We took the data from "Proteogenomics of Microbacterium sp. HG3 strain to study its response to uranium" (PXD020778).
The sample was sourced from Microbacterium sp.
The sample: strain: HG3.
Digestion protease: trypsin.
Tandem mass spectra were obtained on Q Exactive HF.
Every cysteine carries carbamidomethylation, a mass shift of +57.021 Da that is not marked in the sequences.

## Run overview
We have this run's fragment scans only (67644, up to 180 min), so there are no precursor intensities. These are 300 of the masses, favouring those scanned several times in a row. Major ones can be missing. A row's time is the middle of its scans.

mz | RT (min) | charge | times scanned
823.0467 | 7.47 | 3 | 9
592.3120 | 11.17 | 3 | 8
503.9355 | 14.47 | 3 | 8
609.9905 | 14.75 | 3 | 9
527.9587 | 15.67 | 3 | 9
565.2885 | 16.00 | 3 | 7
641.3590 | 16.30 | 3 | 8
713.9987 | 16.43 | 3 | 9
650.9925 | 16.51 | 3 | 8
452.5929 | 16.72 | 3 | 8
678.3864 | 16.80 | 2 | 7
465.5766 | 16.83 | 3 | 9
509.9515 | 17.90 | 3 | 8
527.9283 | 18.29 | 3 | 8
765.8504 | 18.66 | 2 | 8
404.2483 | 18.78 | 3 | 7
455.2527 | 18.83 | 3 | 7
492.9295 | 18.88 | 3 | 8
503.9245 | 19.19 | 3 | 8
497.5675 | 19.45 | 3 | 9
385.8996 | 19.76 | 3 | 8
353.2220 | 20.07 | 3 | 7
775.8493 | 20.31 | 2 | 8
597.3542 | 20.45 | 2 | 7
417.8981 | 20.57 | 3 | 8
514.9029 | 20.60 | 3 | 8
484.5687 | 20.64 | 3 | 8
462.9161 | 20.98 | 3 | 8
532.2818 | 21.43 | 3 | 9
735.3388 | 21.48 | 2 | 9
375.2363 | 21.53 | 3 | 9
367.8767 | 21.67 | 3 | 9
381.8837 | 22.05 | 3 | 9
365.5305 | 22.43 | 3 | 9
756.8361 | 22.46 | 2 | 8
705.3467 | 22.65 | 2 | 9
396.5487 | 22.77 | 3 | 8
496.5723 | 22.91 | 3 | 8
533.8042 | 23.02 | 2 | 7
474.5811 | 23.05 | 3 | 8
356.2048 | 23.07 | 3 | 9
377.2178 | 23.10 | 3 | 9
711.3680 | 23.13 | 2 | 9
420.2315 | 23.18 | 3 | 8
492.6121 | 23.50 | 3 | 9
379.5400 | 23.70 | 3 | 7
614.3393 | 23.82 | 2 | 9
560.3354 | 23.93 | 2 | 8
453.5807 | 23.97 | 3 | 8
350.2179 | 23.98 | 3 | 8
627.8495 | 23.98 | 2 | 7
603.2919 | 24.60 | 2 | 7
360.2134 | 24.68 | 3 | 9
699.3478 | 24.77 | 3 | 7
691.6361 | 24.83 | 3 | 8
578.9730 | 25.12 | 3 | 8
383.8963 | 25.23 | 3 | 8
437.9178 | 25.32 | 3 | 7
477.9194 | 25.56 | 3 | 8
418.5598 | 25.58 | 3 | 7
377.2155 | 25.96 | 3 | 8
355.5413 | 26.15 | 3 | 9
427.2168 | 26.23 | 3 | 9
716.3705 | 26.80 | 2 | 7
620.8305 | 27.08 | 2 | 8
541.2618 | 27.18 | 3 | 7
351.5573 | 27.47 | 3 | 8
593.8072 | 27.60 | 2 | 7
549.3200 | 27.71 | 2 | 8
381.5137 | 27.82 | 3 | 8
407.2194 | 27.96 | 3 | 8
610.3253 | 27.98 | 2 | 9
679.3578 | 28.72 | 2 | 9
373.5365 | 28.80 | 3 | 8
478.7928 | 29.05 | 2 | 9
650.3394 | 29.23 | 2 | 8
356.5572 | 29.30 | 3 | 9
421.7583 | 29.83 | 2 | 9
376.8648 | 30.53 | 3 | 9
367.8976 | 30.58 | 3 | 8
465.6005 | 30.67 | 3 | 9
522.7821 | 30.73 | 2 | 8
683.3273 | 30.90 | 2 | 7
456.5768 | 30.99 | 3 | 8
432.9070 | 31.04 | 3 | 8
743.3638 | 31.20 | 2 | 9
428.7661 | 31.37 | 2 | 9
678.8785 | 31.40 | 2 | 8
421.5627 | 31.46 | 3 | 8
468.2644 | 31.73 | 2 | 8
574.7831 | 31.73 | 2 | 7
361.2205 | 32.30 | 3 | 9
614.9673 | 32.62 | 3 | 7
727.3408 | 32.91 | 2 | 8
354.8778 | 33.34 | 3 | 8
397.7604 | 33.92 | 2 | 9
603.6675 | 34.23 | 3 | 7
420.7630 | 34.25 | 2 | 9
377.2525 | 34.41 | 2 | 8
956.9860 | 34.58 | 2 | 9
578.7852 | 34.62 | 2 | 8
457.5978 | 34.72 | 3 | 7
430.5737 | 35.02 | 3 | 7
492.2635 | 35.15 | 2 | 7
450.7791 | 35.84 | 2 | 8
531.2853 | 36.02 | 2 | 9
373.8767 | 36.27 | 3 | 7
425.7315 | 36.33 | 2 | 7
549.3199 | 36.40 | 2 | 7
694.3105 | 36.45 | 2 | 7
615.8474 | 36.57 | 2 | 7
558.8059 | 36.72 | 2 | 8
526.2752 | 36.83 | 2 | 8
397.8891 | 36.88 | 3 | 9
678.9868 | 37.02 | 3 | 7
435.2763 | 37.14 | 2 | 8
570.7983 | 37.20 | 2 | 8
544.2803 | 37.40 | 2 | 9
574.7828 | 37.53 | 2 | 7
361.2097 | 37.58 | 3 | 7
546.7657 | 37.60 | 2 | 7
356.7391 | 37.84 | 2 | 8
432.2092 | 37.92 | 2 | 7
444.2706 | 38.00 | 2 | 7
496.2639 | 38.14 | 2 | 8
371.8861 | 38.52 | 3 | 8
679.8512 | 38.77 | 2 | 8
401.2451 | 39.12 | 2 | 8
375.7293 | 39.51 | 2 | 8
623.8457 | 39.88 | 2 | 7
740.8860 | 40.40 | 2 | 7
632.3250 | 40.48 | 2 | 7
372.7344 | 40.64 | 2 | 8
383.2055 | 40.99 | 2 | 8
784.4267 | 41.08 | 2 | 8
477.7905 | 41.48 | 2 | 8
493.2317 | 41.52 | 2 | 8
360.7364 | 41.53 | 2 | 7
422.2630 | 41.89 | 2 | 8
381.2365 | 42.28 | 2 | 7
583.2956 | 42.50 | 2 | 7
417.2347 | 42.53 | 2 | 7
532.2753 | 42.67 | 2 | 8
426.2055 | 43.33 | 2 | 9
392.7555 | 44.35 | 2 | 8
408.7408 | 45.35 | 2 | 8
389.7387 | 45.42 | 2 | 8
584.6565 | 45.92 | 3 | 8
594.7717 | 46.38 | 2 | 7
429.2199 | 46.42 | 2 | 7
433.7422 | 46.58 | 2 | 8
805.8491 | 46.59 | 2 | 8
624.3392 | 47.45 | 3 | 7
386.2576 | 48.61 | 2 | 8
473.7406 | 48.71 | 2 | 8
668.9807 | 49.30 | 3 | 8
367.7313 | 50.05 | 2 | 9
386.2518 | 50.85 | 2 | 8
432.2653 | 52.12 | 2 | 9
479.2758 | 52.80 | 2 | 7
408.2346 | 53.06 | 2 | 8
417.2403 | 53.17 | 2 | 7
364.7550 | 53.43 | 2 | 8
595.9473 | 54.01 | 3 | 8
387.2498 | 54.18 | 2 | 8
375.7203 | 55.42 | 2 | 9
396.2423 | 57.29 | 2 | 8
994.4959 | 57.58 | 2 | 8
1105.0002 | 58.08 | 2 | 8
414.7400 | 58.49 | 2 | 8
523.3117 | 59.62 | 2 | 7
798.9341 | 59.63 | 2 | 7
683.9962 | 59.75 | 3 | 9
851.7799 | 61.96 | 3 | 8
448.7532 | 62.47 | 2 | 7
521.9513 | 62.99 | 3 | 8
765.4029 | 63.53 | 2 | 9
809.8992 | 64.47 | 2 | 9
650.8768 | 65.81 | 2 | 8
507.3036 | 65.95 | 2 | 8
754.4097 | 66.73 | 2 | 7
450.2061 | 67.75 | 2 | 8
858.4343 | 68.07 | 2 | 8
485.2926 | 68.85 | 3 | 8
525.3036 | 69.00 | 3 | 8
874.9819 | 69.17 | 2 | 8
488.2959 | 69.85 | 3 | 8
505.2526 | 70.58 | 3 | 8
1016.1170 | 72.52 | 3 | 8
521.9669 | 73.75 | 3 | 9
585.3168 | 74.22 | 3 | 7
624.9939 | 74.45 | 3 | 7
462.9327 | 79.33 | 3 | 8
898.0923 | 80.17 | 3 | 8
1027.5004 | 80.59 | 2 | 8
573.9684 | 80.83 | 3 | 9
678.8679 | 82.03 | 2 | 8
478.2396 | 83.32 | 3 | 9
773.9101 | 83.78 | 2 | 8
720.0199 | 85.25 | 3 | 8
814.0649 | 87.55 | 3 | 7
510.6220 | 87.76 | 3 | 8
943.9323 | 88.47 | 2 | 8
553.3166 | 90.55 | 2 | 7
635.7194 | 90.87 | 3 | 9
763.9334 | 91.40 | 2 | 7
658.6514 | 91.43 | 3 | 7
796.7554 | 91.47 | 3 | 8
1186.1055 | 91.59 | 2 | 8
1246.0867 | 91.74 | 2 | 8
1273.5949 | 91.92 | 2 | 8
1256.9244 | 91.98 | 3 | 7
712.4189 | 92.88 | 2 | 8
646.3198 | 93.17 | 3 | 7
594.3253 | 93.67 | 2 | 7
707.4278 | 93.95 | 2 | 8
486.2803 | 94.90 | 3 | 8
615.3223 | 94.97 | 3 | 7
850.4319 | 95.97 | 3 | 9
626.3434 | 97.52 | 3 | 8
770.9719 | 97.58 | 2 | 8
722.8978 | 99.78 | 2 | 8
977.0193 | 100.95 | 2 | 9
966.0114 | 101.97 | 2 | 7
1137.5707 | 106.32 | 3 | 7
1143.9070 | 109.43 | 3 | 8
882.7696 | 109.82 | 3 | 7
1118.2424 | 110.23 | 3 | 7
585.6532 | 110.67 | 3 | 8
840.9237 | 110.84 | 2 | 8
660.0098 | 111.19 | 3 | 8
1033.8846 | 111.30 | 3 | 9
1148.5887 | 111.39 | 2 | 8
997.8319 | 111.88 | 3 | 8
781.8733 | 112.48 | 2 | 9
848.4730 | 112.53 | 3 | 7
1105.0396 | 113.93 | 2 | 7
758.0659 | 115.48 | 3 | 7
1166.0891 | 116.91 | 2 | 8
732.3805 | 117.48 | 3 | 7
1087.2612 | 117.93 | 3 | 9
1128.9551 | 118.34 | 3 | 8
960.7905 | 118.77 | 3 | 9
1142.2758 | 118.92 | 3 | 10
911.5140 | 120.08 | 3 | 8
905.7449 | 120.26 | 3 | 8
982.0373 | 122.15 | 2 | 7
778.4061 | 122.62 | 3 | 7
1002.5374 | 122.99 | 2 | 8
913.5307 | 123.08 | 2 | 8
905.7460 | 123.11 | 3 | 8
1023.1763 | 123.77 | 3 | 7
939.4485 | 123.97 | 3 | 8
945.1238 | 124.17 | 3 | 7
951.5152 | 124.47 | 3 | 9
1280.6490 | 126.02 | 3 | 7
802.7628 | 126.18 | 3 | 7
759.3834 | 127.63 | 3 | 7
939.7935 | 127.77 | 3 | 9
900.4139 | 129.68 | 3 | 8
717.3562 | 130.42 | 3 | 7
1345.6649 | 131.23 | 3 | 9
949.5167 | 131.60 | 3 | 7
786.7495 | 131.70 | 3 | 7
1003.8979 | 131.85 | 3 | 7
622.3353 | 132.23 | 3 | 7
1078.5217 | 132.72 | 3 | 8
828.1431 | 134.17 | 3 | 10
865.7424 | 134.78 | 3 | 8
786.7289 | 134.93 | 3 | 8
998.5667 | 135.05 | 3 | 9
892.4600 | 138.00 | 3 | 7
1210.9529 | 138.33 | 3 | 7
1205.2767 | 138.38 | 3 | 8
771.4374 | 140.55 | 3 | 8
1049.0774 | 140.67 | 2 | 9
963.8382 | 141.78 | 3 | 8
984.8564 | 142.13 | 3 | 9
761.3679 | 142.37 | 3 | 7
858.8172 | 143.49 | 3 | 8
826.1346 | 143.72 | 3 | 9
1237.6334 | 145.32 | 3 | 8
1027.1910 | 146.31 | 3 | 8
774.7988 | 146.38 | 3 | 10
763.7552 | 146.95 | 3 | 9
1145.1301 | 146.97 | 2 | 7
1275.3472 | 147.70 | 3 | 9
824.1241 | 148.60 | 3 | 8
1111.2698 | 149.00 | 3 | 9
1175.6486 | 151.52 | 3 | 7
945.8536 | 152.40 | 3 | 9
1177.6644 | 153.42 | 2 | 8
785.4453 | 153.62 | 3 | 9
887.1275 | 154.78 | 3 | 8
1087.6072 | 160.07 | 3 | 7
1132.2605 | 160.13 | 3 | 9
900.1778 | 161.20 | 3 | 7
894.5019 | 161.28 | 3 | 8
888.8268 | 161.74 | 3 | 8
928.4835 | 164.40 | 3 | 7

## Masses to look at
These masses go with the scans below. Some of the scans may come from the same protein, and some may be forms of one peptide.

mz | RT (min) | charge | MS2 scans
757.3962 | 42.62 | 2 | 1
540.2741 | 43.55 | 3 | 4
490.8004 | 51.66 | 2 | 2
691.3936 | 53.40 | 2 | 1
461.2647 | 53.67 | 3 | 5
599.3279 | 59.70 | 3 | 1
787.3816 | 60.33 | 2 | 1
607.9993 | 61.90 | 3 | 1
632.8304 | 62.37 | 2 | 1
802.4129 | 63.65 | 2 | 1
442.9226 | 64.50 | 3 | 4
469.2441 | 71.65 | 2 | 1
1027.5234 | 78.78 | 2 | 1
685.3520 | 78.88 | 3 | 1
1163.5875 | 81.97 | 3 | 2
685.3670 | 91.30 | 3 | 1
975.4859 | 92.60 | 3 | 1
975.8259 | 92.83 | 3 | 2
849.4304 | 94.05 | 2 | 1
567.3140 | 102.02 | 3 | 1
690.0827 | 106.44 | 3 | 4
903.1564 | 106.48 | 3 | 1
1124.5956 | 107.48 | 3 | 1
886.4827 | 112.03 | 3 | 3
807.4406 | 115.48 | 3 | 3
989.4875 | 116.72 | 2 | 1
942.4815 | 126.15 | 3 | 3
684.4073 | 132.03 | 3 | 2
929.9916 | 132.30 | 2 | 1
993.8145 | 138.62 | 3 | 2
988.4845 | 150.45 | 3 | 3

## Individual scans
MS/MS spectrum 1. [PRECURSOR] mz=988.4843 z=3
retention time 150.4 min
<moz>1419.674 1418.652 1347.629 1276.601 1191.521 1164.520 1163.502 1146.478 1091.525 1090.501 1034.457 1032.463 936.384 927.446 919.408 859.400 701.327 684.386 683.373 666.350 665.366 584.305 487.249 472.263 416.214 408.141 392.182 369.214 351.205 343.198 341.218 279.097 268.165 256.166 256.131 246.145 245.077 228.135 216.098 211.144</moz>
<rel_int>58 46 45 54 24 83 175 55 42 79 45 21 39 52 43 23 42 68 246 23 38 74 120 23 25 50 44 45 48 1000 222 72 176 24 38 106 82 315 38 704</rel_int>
Best candidate: NIIMNDFADEIAAIYDEPVATTNVPIGG - 0.90
Annotated peaks: {"int. PI": 211.144, "int. TN": 216.098, "b2": 228.135, "int. DE": 245.077, "y3": 246.145, "int. IAA": 256.166, "int. PVA": 268.165, "int. YD": 279.097, "b3": 341.218, "y4": 343.198, "int. PVAT": 369.214, "int. IYD": 392.182, "int. YDE": 408.141, "int. TTNV": 416.214, "b4": 472.263, "int. PVATTN": 584.305, "b6": 701.327, "b9": 1034.457, "b10-17": 1146.478, "b10": 1163.502, "b11": 1276.601, "b12": 1347.629, "b13": 1418.652}

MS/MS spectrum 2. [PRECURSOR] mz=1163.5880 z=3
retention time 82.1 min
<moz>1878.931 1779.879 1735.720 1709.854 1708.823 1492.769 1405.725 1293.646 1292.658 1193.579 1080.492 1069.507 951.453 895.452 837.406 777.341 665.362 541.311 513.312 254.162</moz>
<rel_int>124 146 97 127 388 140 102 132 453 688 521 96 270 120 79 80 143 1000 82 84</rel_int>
Best candidate: RPSTVPGAEGKDEWVVASESLVLENGDYEVVR selected as M+1 - 0.90
Annotated peaks: {"b2": 254.162, "a5": 513.312, "b5": 541.311, "y5": 665.362, "y7": 837.406, "b9": 895.452, "y8": 951.453, "y9": 1080.492, "y10": 1193.579, "y11": 1292.658, "y12": 1405.725, "y13": 1492.769, "y15": 1708.823, "b17": 1779.879, "y17": 1878.931}

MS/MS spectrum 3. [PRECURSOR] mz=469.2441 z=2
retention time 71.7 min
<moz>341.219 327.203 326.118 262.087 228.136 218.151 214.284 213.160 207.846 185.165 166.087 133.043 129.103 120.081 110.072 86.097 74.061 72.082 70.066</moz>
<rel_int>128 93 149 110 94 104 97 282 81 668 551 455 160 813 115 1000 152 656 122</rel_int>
Best candidate: VIGAVATCF - 0.99
Annotated peaks: {"imm V": 72.082, "imm T": 74.061, "imm L/I": 86.097, "imm F": 120.081, "imm C(cam)": 133.043, "y1": 166.087, "a2": 185.165, "b2": 213.160, "int. GAV": 228.136, "int. TC": 262.087, "y2": 326.118, "b4": 341.219}

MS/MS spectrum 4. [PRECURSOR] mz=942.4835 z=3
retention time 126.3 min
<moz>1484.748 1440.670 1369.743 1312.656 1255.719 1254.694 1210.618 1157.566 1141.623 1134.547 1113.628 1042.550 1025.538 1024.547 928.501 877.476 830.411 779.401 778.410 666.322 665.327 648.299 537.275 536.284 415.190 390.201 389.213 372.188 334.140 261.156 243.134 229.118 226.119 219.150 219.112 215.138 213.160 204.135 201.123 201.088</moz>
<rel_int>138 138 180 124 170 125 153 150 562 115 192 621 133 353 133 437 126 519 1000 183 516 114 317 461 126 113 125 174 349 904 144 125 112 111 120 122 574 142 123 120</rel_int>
Best candidate: no peptide assigned

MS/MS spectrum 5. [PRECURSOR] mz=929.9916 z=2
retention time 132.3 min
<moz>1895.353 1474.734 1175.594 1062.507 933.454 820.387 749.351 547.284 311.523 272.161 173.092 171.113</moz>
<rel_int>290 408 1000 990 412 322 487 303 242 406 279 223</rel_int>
Best candidate: TAVIDALIELASDAETAR - 0.99
Annotated peaks: {"int. AV": 171.113, "b2": 173.092, "b3": 272.161, "y5": 547.284, "y7": 749.351, "y8": 820.387, "y9": 933.454, "y10": 1062.507, "y11": 1175.594, "y14": 1474.734}

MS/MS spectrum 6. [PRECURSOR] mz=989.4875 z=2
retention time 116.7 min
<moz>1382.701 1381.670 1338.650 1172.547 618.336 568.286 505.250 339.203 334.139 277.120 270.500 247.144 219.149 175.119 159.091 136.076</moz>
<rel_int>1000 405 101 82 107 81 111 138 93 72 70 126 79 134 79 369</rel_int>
Best candidate: VFEGYPLQYFDLGWSR selected as M+1 - 0.90
Annotated peaks: {"imm Y": 136.076, "imm W": 159.091, "y1": 175.119, "a2": 219.149, "b2": 247.144, "int. FE": 277.120, "int. FEG": 334.139, "int. PLQ": 339.203, "y4": 505.250, "y5": 618.336}

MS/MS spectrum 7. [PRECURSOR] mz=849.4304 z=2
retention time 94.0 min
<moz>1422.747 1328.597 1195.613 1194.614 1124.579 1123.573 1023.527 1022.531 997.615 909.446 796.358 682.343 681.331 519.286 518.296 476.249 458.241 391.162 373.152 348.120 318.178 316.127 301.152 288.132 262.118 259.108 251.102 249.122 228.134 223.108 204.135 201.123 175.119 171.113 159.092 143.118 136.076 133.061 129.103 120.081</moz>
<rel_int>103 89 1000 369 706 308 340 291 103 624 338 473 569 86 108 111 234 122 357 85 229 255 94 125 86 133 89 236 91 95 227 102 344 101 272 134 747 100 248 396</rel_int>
Best candidate: EFGGIATILDGGASYAR - 0.99
Annotated peaks: {"imm F": 120.081, "imm Y": 136.076, "int. GI-28": 143.118, "int. GI": 171.113, "y1": 175.119, "int. SY-28": 223.108, "int. GGI": 228.134, "a2": 249.122, "int. SY": 251.102, "b2-18": 259.108, "int. FGG": 262.118, "b3-18": 316.127, "b4-18": 373.152, "b4": 391.162, "y7": 681.331, "y8": 796.358, "y9": 909.446, "y10": 1022.531, "y10 13C": 1023.527, "y11": 1123.573, "y12": 1194.614}

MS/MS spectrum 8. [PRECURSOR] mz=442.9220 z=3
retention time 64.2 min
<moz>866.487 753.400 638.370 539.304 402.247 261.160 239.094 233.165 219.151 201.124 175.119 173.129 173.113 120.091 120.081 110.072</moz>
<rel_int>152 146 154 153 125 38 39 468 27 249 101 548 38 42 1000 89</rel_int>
Best candidate: FISILDVHAGVR - 0.99
Annotated peaks: {"imm H": 110.072, "imm F": 120.081, "int. IS-28": 173.129, "y1": 175.119, "int. IS": 201.124, "a2": 233.165, "b2": 261.160, "y4": 402.247, "y5": 539.304, "y6": 638.370, "y7": 753.400, "y8": 866.487}

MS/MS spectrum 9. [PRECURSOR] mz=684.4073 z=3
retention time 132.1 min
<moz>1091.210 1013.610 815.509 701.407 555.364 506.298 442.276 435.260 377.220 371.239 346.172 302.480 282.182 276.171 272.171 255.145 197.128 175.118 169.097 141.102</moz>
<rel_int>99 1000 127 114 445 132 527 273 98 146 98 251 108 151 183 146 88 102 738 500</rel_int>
Best candidate: [Gln->pyro-Glu]-QLLPALGSFKPTFLLAVPR - 0.99
Annotated peaks: {"int. PA-28": 141.102, "int. PA": 169.097, "y1": 175.118, "a2": 197.128, "y2-17": 255.145, "y2": 272.171, "int. FK": 276.171, "int. LPA": 282.182, "y3": 371.239, "b4": 435.260, "y4": 442.276, "b5": 506.298, "y5": 555.364, "y7": 815.509, "y9": 1013.610}

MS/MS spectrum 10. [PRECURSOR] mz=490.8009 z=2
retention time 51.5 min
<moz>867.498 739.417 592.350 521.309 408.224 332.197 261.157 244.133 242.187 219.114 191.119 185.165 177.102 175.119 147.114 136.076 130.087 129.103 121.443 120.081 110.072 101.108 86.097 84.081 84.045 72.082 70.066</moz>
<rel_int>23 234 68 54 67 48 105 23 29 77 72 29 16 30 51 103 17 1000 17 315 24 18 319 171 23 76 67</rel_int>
Best candidate: LKFALFNK - 0.99
Annotated peaks: {"imm K-17": 84.081, "imm L/I": 86.097, "imm K": 101.108, "imm F": 120.081, "y1-18": 129.103, "y1-17": 130.087, "y1": 147.114, "int. FA-28": 191.119, "int. FA": 219.114, "b2": 242.187, "y2-17": 244.133, "y2": 261.157, "int. FAL": 332.197, "y3": 408.224, "y4": 521.309, "y5": 592.350, "y6": 739.417}

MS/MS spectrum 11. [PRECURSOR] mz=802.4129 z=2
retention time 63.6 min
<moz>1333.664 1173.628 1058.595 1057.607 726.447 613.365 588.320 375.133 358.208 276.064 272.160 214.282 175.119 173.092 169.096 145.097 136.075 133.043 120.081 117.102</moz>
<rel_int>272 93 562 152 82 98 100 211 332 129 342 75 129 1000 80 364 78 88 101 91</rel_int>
Best candidate: TAVCDPAYLAAIGPGK - 0.90
Annotated peaks: {"imm C(cam)": 133.043, "imm Y": 136.075, "a2": 145.097, "int. PA": 169.096, "b2": 173.092, "b3": 272.160, "int. CD": 276.064, "y4": 358.208, "int. VCD": 375.133, "y7": 613.365, "y8": 726.447, "y11": 1057.607}

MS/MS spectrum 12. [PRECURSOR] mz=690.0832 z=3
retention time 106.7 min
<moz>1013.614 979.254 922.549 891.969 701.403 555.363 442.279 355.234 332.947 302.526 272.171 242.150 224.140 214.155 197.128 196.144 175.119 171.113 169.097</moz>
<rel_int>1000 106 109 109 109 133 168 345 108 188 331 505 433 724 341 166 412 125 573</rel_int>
Compared with scan 9, this peptide measures about 17.03 Da heavier. Shared peaks include that scan's y1, y2, y4, y5 and y9.
Best candidate: QLLPALGSFKPTFLLAVPR - 0.90
Annotated peaks: {"int. PA": 169.097, "int. LG": 171.113, "y1": 175.119, "int. VP": 197.128, "a2": 214.155, "b2-18": 224.140, "b2": 242.150, "y2": 272.171, "b3": 355.234, "y4": 442.279, "y5": 555.363, "y9": 1013.614}

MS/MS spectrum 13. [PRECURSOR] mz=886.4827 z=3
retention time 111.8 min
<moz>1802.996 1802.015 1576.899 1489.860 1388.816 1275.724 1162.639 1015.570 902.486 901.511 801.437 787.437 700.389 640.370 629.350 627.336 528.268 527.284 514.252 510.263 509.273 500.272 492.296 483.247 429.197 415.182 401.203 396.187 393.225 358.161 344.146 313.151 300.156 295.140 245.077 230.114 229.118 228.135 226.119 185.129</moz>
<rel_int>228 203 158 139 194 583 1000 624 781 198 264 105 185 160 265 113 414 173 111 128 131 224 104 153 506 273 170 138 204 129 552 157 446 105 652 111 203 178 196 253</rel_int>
Best candidate: ALDEVVQTPGASTLLFITTAHVFAR - 0.99
Annotated peaks: {"b2": 185.129, "int. PGA": 226.119, "int. VQ": 228.135, "int. LD": 229.118, "int. QT": 230.114, "int. DE": 245.077, "b3": 300.156, "int. PGAS": 313.151, "int. DEV": 344.146, "int. LDE": 358.161, "y3": 393.225, "a4": 401.203, "b4": 429.197, "y4": 492.296, "a5": 500.272, "int. PGASTL": 527.284, "b5": 528.268, "b6": 627.336, "y5": 629.350, "y6": 700.389, "y7": 801.437, "y17^2": 901.511, "y8": 902.486, "y9": 1015.570, "y10": 1162.639, "y11": 1275.724, "y12": 1388.816, "y13": 1489.860, "y14": 1576.899, "y17": 1802.015}

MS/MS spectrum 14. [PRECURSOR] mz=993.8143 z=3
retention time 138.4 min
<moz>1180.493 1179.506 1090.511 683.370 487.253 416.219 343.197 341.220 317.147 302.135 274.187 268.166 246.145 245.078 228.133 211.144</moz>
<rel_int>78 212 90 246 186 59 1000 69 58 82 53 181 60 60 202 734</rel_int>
Compared with scan 1, this peptide measures about 15.99 Da heavier. Recurring here: that scan's b2, b3, y3 and y4. Moved by the same mass: that scan's b10 to 1179.506.
Best candidate: NIIM[Oxidation]NDFADEIAAIYDEPVATTNVPIGG - 0.60
Annotated peaks: {"int. PI": 211.144, "b2": 228.133, "int. DE": 245.078, "y3": 246.145, "int. PVA": 268.166, "int. TTN": 317.147, "b3": 341.220, "y4": 343.197, "b10": 1179.506}

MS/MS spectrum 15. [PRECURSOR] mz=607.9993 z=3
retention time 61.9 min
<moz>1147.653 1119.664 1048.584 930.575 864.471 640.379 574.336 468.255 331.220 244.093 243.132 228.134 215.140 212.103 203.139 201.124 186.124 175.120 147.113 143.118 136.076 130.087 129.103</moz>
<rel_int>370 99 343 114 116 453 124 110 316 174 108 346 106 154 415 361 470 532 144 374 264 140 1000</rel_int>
Best candidate: IRAAIDSHALVQTAGDLA - 0.90
Annotated peaks: {"y2": 203.139, "int. AGD": 244.093, "b9^2": 468.255, "b11^2": 574.336, "b6": 640.379, "b8": 864.471, "b10": 1048.584, "a11": 1119.664, "b11": 1147.653}

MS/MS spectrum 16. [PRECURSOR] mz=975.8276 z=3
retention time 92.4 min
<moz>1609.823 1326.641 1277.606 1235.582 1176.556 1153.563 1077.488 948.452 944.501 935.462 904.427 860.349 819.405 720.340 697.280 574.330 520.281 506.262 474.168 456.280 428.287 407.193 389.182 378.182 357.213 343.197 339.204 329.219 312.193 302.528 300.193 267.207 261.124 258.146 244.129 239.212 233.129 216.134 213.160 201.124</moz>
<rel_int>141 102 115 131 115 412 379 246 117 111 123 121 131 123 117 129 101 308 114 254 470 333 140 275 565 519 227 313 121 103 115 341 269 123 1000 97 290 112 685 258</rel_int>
Best candidate: VLSGVYPYGTYDGEILLYGEEQRFR selected as M+1 - 0.90
Annotated peaks: {"b2": 213.160, "int. SGV": 244.129, "int. LSG": 258.146, "b3": 300.193, "a4": 329.219, "b4-18": 339.204, "b4": 357.213, "int. SGVY": 407.193, "a5": 428.287, "b5": 456.280, "int. PYGTYD": 697.280, "y7-17": 904.427, "y15-18^2": 935.462, "y19^2": 1153.563, "y13": 1609.823}

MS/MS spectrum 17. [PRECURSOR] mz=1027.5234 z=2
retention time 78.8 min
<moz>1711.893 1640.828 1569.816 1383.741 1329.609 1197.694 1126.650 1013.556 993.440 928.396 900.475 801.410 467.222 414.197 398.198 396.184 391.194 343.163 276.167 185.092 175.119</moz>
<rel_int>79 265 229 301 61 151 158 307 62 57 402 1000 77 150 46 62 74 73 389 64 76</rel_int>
Best candidate: SPSAAAGEGEALLVPVVDDTR - 0.99
Annotated peaks: {"y1": 175.119, "b2": 185.092, "y2": 276.167, "b4": 343.163, "y3": 391.194, "b5-18": 396.184, "b5": 414.197, "b6-18": 467.222, "y7": 801.410, "y8": 900.475, "b11": 928.396, "y9": 1013.556, "y10": 1126.650, "y11": 1197.694, "y13": 1383.741, "y15": 1569.816, "y16": 1640.828, "y17": 1711.893}

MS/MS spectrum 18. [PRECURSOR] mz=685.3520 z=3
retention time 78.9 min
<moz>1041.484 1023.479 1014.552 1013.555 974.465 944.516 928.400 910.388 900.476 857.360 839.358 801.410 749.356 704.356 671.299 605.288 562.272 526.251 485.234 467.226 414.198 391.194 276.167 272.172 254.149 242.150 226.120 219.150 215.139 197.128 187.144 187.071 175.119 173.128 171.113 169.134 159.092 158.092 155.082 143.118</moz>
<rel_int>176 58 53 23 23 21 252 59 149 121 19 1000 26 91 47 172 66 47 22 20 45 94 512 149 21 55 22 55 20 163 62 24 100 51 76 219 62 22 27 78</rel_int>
Same neutral mass as scan 17, at another charge and at about the same time. The peaks in common include scan 17's b5, b11, y1, y2, y3, y7, y8 and y9.
Best candidate: SPSAAAGEGEALLVPVVDDTR - 0.99
Annotated peaks: {"y1-17": 158.092, "int. VP-28": 169.134, "y1": 175.119, "int. GE": 187.071, "int. VP": 197.128, "y2": 276.167, "y3": 391.194, "b5": 414.198, "b6-18": 467.226, "b6": 485.234, "int. PVVDD": 526.251, "y5": 605.288, "b8": 671.299, "y6": 704.356, "y7": 801.410, "b10-18": 839.358, "b10": 857.360, "y8": 900.476, "b11-18": 910.388, "b11": 928.400, "y9": 1013.555, "b12-18": 1023.479, "b12": 1041.484}

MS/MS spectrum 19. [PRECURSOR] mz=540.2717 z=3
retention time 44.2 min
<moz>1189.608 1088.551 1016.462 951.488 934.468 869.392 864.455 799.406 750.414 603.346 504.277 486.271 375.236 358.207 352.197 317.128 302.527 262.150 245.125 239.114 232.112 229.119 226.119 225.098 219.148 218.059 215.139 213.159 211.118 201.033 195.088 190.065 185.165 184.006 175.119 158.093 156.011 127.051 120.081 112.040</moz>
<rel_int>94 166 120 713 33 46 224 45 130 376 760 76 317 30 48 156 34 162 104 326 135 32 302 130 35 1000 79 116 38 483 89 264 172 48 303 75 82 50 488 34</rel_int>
Best candidate: GCVLTHSNFVELSR - 0.99
Annotated peaks: {"imm F": 120.081, "y1-17": 158.093, "y1": 175.119, "int. VL-28": 185.165, "a2": 190.065, "int. TH-28": 211.118, "int. VL": 213.159, "int. LT": 215.139, "b2": 218.059, "int. HS": 225.098, "int. VE": 229.119, "int. TH": 239.114, "y2-17": 245.125, "y2": 262.150, "b3": 317.128, "int. LTH": 352.197, "y3-17": 358.207, "y3": 375.236, "y4-18": 486.271, "y4": 504.277, "y5": 603.346, "y6": 750.414, "y7": 864.455, "b8": 869.392, "y8-17": 934.468, "y8": 951.488, "b9": 1016.462, "y9": 1088.551}

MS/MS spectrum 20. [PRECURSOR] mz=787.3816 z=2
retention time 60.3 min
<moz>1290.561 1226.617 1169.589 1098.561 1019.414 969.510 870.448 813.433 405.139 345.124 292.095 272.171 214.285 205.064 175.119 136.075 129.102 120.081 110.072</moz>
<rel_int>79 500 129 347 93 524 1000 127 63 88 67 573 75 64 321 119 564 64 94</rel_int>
Best candidate: LSM[Oxidation]GAEVGTYFQVR - 0.90
Annotated peaks: {"imm F": 120.081, "imm Y": 136.075, "y1": 175.119, "int. M[Oxidation]G": 205.064, "int. SM[Oxidation]G": 292.095, "y6": 813.433, "y7": 870.448, "y8": 969.510, "y9": 1098.561, "y10": 1169.589, "y11": 1226.617}

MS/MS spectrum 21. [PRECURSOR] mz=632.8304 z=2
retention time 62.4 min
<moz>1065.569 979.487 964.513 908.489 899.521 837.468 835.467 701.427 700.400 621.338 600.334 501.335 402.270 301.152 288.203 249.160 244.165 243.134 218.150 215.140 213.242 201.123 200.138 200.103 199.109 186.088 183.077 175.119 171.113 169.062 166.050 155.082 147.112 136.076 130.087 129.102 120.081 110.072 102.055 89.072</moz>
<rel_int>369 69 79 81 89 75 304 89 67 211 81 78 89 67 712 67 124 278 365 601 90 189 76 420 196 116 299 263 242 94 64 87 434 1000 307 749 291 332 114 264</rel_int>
Best candidate: AQTETLFADIR - 0.99
Annotated peaks: {"imm E": 102.055, "imm F": 120.081, "y1": 175.119, "b2-17": 183.077, "b2": 200.103, "y2": 288.203, "b3": 301.152, "y5": 621.338, "y7": 835.467, "y8": 964.513, "y9": 1065.569}

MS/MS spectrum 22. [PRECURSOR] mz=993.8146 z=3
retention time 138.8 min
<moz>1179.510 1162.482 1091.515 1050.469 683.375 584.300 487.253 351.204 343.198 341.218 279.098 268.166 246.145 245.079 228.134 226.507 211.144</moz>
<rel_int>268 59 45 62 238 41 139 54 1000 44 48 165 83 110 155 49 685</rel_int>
Compared with scan 1, this peptide measures about 15.99 Da heavier. Recurring here: that scan's b2, b3, y3 and y4. Moved by the same mass: scan 1's b10 to 1179.510.
Best candidate: NIIM[Oxidation]NDFADEIAAIYDEPVATTNVPIGG - 0.60
Annotated peaks: {"int. PI": 211.144, "b2": 228.134, "int. DE": 245.079, "y3": 246.145, "int. PVA": 268.166, "int. YD": 279.098, "b3": 341.218, "y4": 343.198, "int. PVATTN": 584.300, "b10-17": 1162.482, "b10": 1179.510}

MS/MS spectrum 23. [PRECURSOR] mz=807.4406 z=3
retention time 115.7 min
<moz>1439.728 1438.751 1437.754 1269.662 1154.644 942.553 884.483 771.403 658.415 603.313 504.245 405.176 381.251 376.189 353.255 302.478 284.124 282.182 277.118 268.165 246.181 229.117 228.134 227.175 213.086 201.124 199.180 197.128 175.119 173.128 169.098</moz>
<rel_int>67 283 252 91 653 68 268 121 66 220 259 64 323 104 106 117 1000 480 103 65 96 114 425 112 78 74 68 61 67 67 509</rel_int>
Best candidate: VQFEVPAIVPADPDANVADLLVK - 0.99
Annotated peaks: {"b2": 228.134, "y2": 246.181, "int. VPA": 268.165, "int. PAI": 282.182, "int. PAD": 284.124, "int. FEV": 376.189, "int. VPAI": 381.251, "int. QFE": 405.176, "b4": 504.245, "b5": 603.313, "y6": 658.415, "b7": 771.403, "b8": 884.483, "y9": 942.553, "y11": 1154.644, "y12": 1269.662, "y14": 1437.754, "y14 13C": 1438.751}

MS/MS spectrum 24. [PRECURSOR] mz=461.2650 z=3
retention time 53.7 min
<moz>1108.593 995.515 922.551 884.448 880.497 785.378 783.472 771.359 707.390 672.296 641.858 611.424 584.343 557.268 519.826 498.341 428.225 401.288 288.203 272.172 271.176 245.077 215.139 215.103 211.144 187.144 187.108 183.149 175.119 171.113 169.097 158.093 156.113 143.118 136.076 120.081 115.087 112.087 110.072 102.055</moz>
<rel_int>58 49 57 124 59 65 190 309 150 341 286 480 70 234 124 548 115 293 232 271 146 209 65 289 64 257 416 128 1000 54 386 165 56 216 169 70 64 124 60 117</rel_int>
Best candidate: VDEVRGDLPLIR - 0.50; else VDEVRGDLPLLR - 0.50
Mass alone cannot separate the I and L versions.
Annotated peaks (top candidate): {"imm E": 102.055, "imm R-17": 112.087, "y1-17": 158.093, "y1": 175.119, "int. LP-28": 183.149, "a2": 187.108, "int. LP": 211.144, "b2": 215.103, "int. DE": 245.077, "y2-17": 271.176, "y2": 288.203, "y3": 401.288, "int. VRGD": 428.225, "y4": 498.341, "y9^2": 519.826, "y10^2": 584.343, "y5": 611.424, "y11^2": 641.858, "b7": 771.359, "y7": 783.472, "b8": 884.448, "y8-17": 922.551}

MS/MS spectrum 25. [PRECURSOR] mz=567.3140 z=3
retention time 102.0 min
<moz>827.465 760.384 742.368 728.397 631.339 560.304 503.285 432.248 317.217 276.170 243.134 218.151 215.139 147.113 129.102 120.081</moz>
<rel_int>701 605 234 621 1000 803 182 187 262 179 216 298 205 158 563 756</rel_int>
Best candidate: [Gln->pyro-Glu]-QVFKELVLEAGADVAK - 0.99
Annotated peaks: {"imm F": 120.081, "y1-18": 129.102, "y1": 147.113, "int. EL-28": 215.139, "y2": 218.151, "int. EL": 243.134, "int. FK": 276.170, "y3": 317.217, "y4": 432.248, "y5": 503.285, "y6": 560.304, "y7": 631.339, "b6": 728.397, "y8-18": 742.368, "y8": 760.384, "b7": 827.465}

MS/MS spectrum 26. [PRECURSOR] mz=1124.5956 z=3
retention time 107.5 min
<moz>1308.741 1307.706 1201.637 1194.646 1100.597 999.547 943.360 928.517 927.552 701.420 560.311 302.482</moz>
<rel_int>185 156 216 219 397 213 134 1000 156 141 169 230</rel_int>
Best candidate: LGHFFHSLGVVILEGYGLTETTAPATVNLADK selected as M+1 - 0.60
Annotated peaks: {"y5": 560.311, "y9": 928.517, "y10": 999.547, "y11": 1100.597, "b11": 1194.646, "y12": 1201.637, "b12": 1307.706}

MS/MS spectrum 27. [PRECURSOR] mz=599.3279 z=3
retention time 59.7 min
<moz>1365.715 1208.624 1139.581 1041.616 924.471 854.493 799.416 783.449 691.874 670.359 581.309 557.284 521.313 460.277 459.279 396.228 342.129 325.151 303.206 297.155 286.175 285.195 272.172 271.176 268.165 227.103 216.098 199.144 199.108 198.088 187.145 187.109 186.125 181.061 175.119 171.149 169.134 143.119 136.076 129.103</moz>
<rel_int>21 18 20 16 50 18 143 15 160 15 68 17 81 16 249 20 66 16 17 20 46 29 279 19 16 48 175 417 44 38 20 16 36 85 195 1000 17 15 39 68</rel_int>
Best candidate: VVSQPEDGLALLDAGRR - 0.90
Annotated peaks: {"a2": 171.149, "y1": 175.119, "int. VS": 187.109, "int. SQ-18": 198.088, "int. PE-28": 199.108, "b2": 199.144, "int. SQ": 216.098, "int. PE": 227.103, "b3-18": 268.165, "b3": 286.175, "int. PED": 342.129, "b4-18": 396.228, "y4": 459.279, "y10^2": 521.313, "y5-17": 557.284, "y6-17": 670.359, "y13^2": 691.874, "y7-17": 783.449, "y15^2": 799.416, "y8-17": 854.493, "y10": 1041.616, "y13-17": 1365.715}

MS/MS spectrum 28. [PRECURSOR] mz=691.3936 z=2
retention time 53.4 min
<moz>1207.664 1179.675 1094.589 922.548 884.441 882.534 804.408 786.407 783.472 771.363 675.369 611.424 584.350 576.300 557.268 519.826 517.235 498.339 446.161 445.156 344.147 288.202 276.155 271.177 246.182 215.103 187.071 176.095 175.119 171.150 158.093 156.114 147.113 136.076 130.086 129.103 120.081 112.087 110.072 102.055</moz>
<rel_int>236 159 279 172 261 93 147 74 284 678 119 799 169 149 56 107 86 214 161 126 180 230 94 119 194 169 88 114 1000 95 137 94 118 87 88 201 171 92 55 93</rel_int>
Best candidate: VDEVRGDLPLIR - 0.50; else VDEVRGDLPLLR - 0.50
Mass alone cannot separate the I and L versions.
Annotated peaks (top candidate): {"imm E": 102.055, "imm R-17": 112.087, "y1-17": 158.093, "y1": 175.119, "b2": 215.103, "y2-17": 271.177, "y2": 288.202, "b3": 344.147, "y4": 498.339, "y9^2": 519.826, "y10^2": 584.350, "y5": 611.424, "b7": 771.363, "y7": 783.472, "b8": 884.441, "y8-17": 922.548, "b10": 1094.589, "a11": 1179.675, "b11": 1207.664}

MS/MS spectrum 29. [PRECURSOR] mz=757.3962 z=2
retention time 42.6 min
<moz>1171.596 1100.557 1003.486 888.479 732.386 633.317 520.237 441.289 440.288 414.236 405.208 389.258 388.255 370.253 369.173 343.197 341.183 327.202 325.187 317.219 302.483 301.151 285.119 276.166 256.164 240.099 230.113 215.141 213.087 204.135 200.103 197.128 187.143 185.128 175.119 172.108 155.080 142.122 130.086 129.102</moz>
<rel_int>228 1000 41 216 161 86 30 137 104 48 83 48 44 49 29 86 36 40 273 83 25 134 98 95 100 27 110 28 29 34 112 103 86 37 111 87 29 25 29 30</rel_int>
Best candidate: ITQAPDGVVIDETR - 0.99
Annotated peaks: {"int. QA-28": 172.108, "y1": 175.119, "a2": 187.143, "b2-18": 197.128, "int. QA": 200.103, "int. PD": 213.087, "b2": 215.141, "int. TQ": 230.113, "int. GVV": 256.164, "y2": 276.166, "int. TQA": 301.151, "b3-18": 325.187, "b3": 343.197, "int. PDGV": 369.173, "y3": 405.208, "b4": 414.236, "y4": 520.237, "y5": 633.317, "y6": 732.386, "y8": 888.479, "y10": 1100.557, "y11": 1171.596}

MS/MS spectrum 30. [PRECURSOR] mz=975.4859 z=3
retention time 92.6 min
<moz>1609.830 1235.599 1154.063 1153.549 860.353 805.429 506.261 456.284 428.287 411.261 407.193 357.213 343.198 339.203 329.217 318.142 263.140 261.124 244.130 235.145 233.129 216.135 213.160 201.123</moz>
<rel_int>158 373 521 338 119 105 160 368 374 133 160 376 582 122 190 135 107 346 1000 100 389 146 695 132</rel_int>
Best candidate: VLSGVYPYGTYDGEILLYGEEQRFR - 0.60
Annotated peaks: {"b2": 213.160, "int. SGV": 244.130, "a4": 329.217, "b4-18": 339.203, "b4": 357.213, "int. SGVY": 407.193, "a5": 428.287, "b5": 456.284, "y13^2": 805.429, "y19^2": 1153.549, "y13": 1609.830}

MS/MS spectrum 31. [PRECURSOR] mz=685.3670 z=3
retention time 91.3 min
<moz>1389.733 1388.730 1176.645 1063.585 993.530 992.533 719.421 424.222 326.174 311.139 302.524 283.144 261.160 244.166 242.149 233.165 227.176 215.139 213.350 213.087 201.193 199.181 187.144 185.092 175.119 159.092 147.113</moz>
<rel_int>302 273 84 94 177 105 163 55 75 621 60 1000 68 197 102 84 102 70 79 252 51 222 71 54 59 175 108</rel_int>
Best candidate: YFIIQPDLASWGYRVPK selected as M+1 - 0.90; else YFIIQ[Deamidated]PDLASWGYRVPK - 0.05
A deamidated peptide is hard to tell from a heavier isotope of the unmodified one.
Annotated peaks (top candidate): {"y1": 147.113, "imm W": 159.092, "int. PD-28": 185.092, "int. II-28": 199.181, "int. PD": 213.087, "int. II": 227.176, "int. FI-28": 233.165, "int. IQ": 242.149, "y2": 244.166, "int. FI": 261.160, "a2": 283.144, "b2": 311.139, "int. PDL": 326.174, "b3": 424.222, "y6": 719.421, "y8": 992.533, "y8 13C": 993.530, "y10": 1176.645, "y12": 1388.730, "y12 13C": 1389.733}

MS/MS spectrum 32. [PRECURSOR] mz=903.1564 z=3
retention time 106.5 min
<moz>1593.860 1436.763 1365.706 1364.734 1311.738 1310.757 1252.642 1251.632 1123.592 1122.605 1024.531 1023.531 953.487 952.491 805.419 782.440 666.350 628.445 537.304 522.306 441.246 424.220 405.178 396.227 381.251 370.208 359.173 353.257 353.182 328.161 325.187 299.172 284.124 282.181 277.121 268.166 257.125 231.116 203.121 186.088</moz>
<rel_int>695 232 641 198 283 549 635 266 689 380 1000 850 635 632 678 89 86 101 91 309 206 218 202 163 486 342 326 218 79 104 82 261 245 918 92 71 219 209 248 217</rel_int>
Best candidate: MVQFEVPAIVPADPDANVADLLVKR - 0.60
Annotated peaks: {"a2": 203.121, "b2": 231.116, "b3": 359.173, "y5": 628.445, "y12": 1310.757, "y15": 1593.860}
Likely interfering peptide: ALNAALEVAFPADSIFR [z=2] - b3 299.172, b4 370.208, b5 441.246, y4 522.306, b8 782.440, y7 805.419, y8 952.491, y9 1023.531, y11 1251.632

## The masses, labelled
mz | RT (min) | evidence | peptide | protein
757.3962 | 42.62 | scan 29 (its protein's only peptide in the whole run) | ITQAPDGVVIDETR | LpqB family beta-propeller domain-containing protein (A0ACD4B2S5) (rests on one peptide)
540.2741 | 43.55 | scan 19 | GCVLTHSNFVELSR | Acyl-CoA synthetase (A0AAJ5VDP3)
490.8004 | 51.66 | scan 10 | LKFALFNK | Acyl-CoA synthetase (A0AAJ5VDP3)
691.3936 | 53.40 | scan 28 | VDEVRGDLPLIR (I or L uncertain) | Acyl-CoA synthetase (A0AAJ5VDP3)
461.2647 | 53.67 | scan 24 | VDEVRGDLPLIR (I or L uncertain) | Acyl-CoA synthetase (A0AAJ5VDP3)
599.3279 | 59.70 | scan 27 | VVSQPEDGLALLDAGRR | Alanine racemase (A0ACD4B9L0)
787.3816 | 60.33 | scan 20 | LSM[Oxidation]GAEVGTYFQVR | -
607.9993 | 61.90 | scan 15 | IRAAIDSHALVQTAGDLA | -
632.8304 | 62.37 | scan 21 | AQTETLFADIR | -
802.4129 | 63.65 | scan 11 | TAVCDPAYLAAIGPGK | -
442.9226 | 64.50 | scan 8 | FISILDVHAGVR | Acyl-CoA synthetase (A0AAJ5VDP3)
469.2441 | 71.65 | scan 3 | VIGAVATCF | Alanine racemase (A0ACD4B9L0)
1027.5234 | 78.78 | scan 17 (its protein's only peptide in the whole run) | SPSAAAGEGEALLVPVVDDTR | FHA domain-containing protein (A0A4Y4B4R6) (rests on one peptide)
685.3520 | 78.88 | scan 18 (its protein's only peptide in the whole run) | SPSAAAGEGEALLVPVVDDTR | FHA domain-containing protein (A0A4Y4B4R6) (rests on one peptide)
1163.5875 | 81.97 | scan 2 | RPSTVPGAEGKDEWVVASESLVLENGDYEVVR selected as M+1 | -
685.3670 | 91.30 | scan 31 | YFIIQPDLASWGYRVPK selected as M+1 | -
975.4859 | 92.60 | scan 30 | VLSGVYPYGTYDGEILLYGEEQRFR (uncertain) | -
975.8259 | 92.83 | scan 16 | VLSGVYPYGTYDGEILLYGEEQRFR selected as M+1 | -
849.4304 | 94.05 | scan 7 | EFGGIATILDGGASYAR | Glutamate--cysteine ligase (A0ACD4B1Q8)
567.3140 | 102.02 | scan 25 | [Gln->pyro-Glu]-QVFKELVLEAGADVAK | -
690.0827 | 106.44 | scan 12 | QLLPALGSFKPTFLLAVPR | Acyl-CoA synthetase (A0AAJ5VDP3)
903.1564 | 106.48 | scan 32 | MVQFEVPAIVPADPDANVADLLVKR (uncertain) | Acyl-CoA synthetase (A0AAJ5VDP3), if the peptide is right
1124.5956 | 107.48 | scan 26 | LGHFFHSLGVVILEGYGLTETTAPATVNLADK selected as M+1 (uncertain) | Acyl-CoA synthetase (A0AAJ5VDP3), if the peptide is right
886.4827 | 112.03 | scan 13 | ALDEVVQTPGASTLLFITTAHVFAR | Acyl-CoA synthetase (A0AAJ5VDP3)
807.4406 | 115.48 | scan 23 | VQFEVPAIVPADPDANVADLLVK | Acyl-CoA synthetase (A0AAJ5VDP3)
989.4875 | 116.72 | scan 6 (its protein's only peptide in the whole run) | VFEGYPLQYFDLGWSR selected as M+1 | LpqB family beta-propeller domain-containing protein (A0ACD4B2S5) (rests on one peptide)
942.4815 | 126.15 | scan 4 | unknown | -
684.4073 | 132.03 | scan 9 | [Gln->pyro-Glu]-QLLPALGSFKPTFLLAVPR | Acyl-CoA synthetase (A0AAJ5VDP3)
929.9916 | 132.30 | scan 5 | TAVIDALIELASDAETAR | -
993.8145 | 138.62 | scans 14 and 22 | NIIM[Oxidation]NDFADEIAAIYDEPVATTNVPIGG (uncertain) | Acyl-CoA synthetase (A0AAJ5VDP3), if the peptide is right
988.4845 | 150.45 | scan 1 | NIIMNDFADEIAAIYDEPVATTNVPIGG | Acyl-CoA synthetase (A0AAJ5VDP3)

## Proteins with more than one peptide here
- Scans 1, 8, 9, 10, 12, 13, 19, 23, 24 and 28: 8 peptides of Acyl-CoA synthetase (PWF71_06360, A0AAJ5VDP3, Microbacterium maritypicum). These scans cover residues 2-24, 132-143, 195-208, 213-249, 258-276, 324-331 and 583-610 of its 610 residues. Scans 14, 22, 26 and 32 may belong here too.
- Scans 3 and 27: 2 peptides of Alanine racemase (NMQ05_05570, A0ACD4B9L0, Microbacterium maritypicum). These scans cover residues 309-325 and 397-405 of its 405 residues.
- Scans 6 and 29: 2 peptides of LpqB family beta-propeller domain-containing protein (NMQ05_11290, A0ACD4B2S5, Microbacterium maritypicum). These scans cover residues 168-181 and 185-200 of its 572 residues.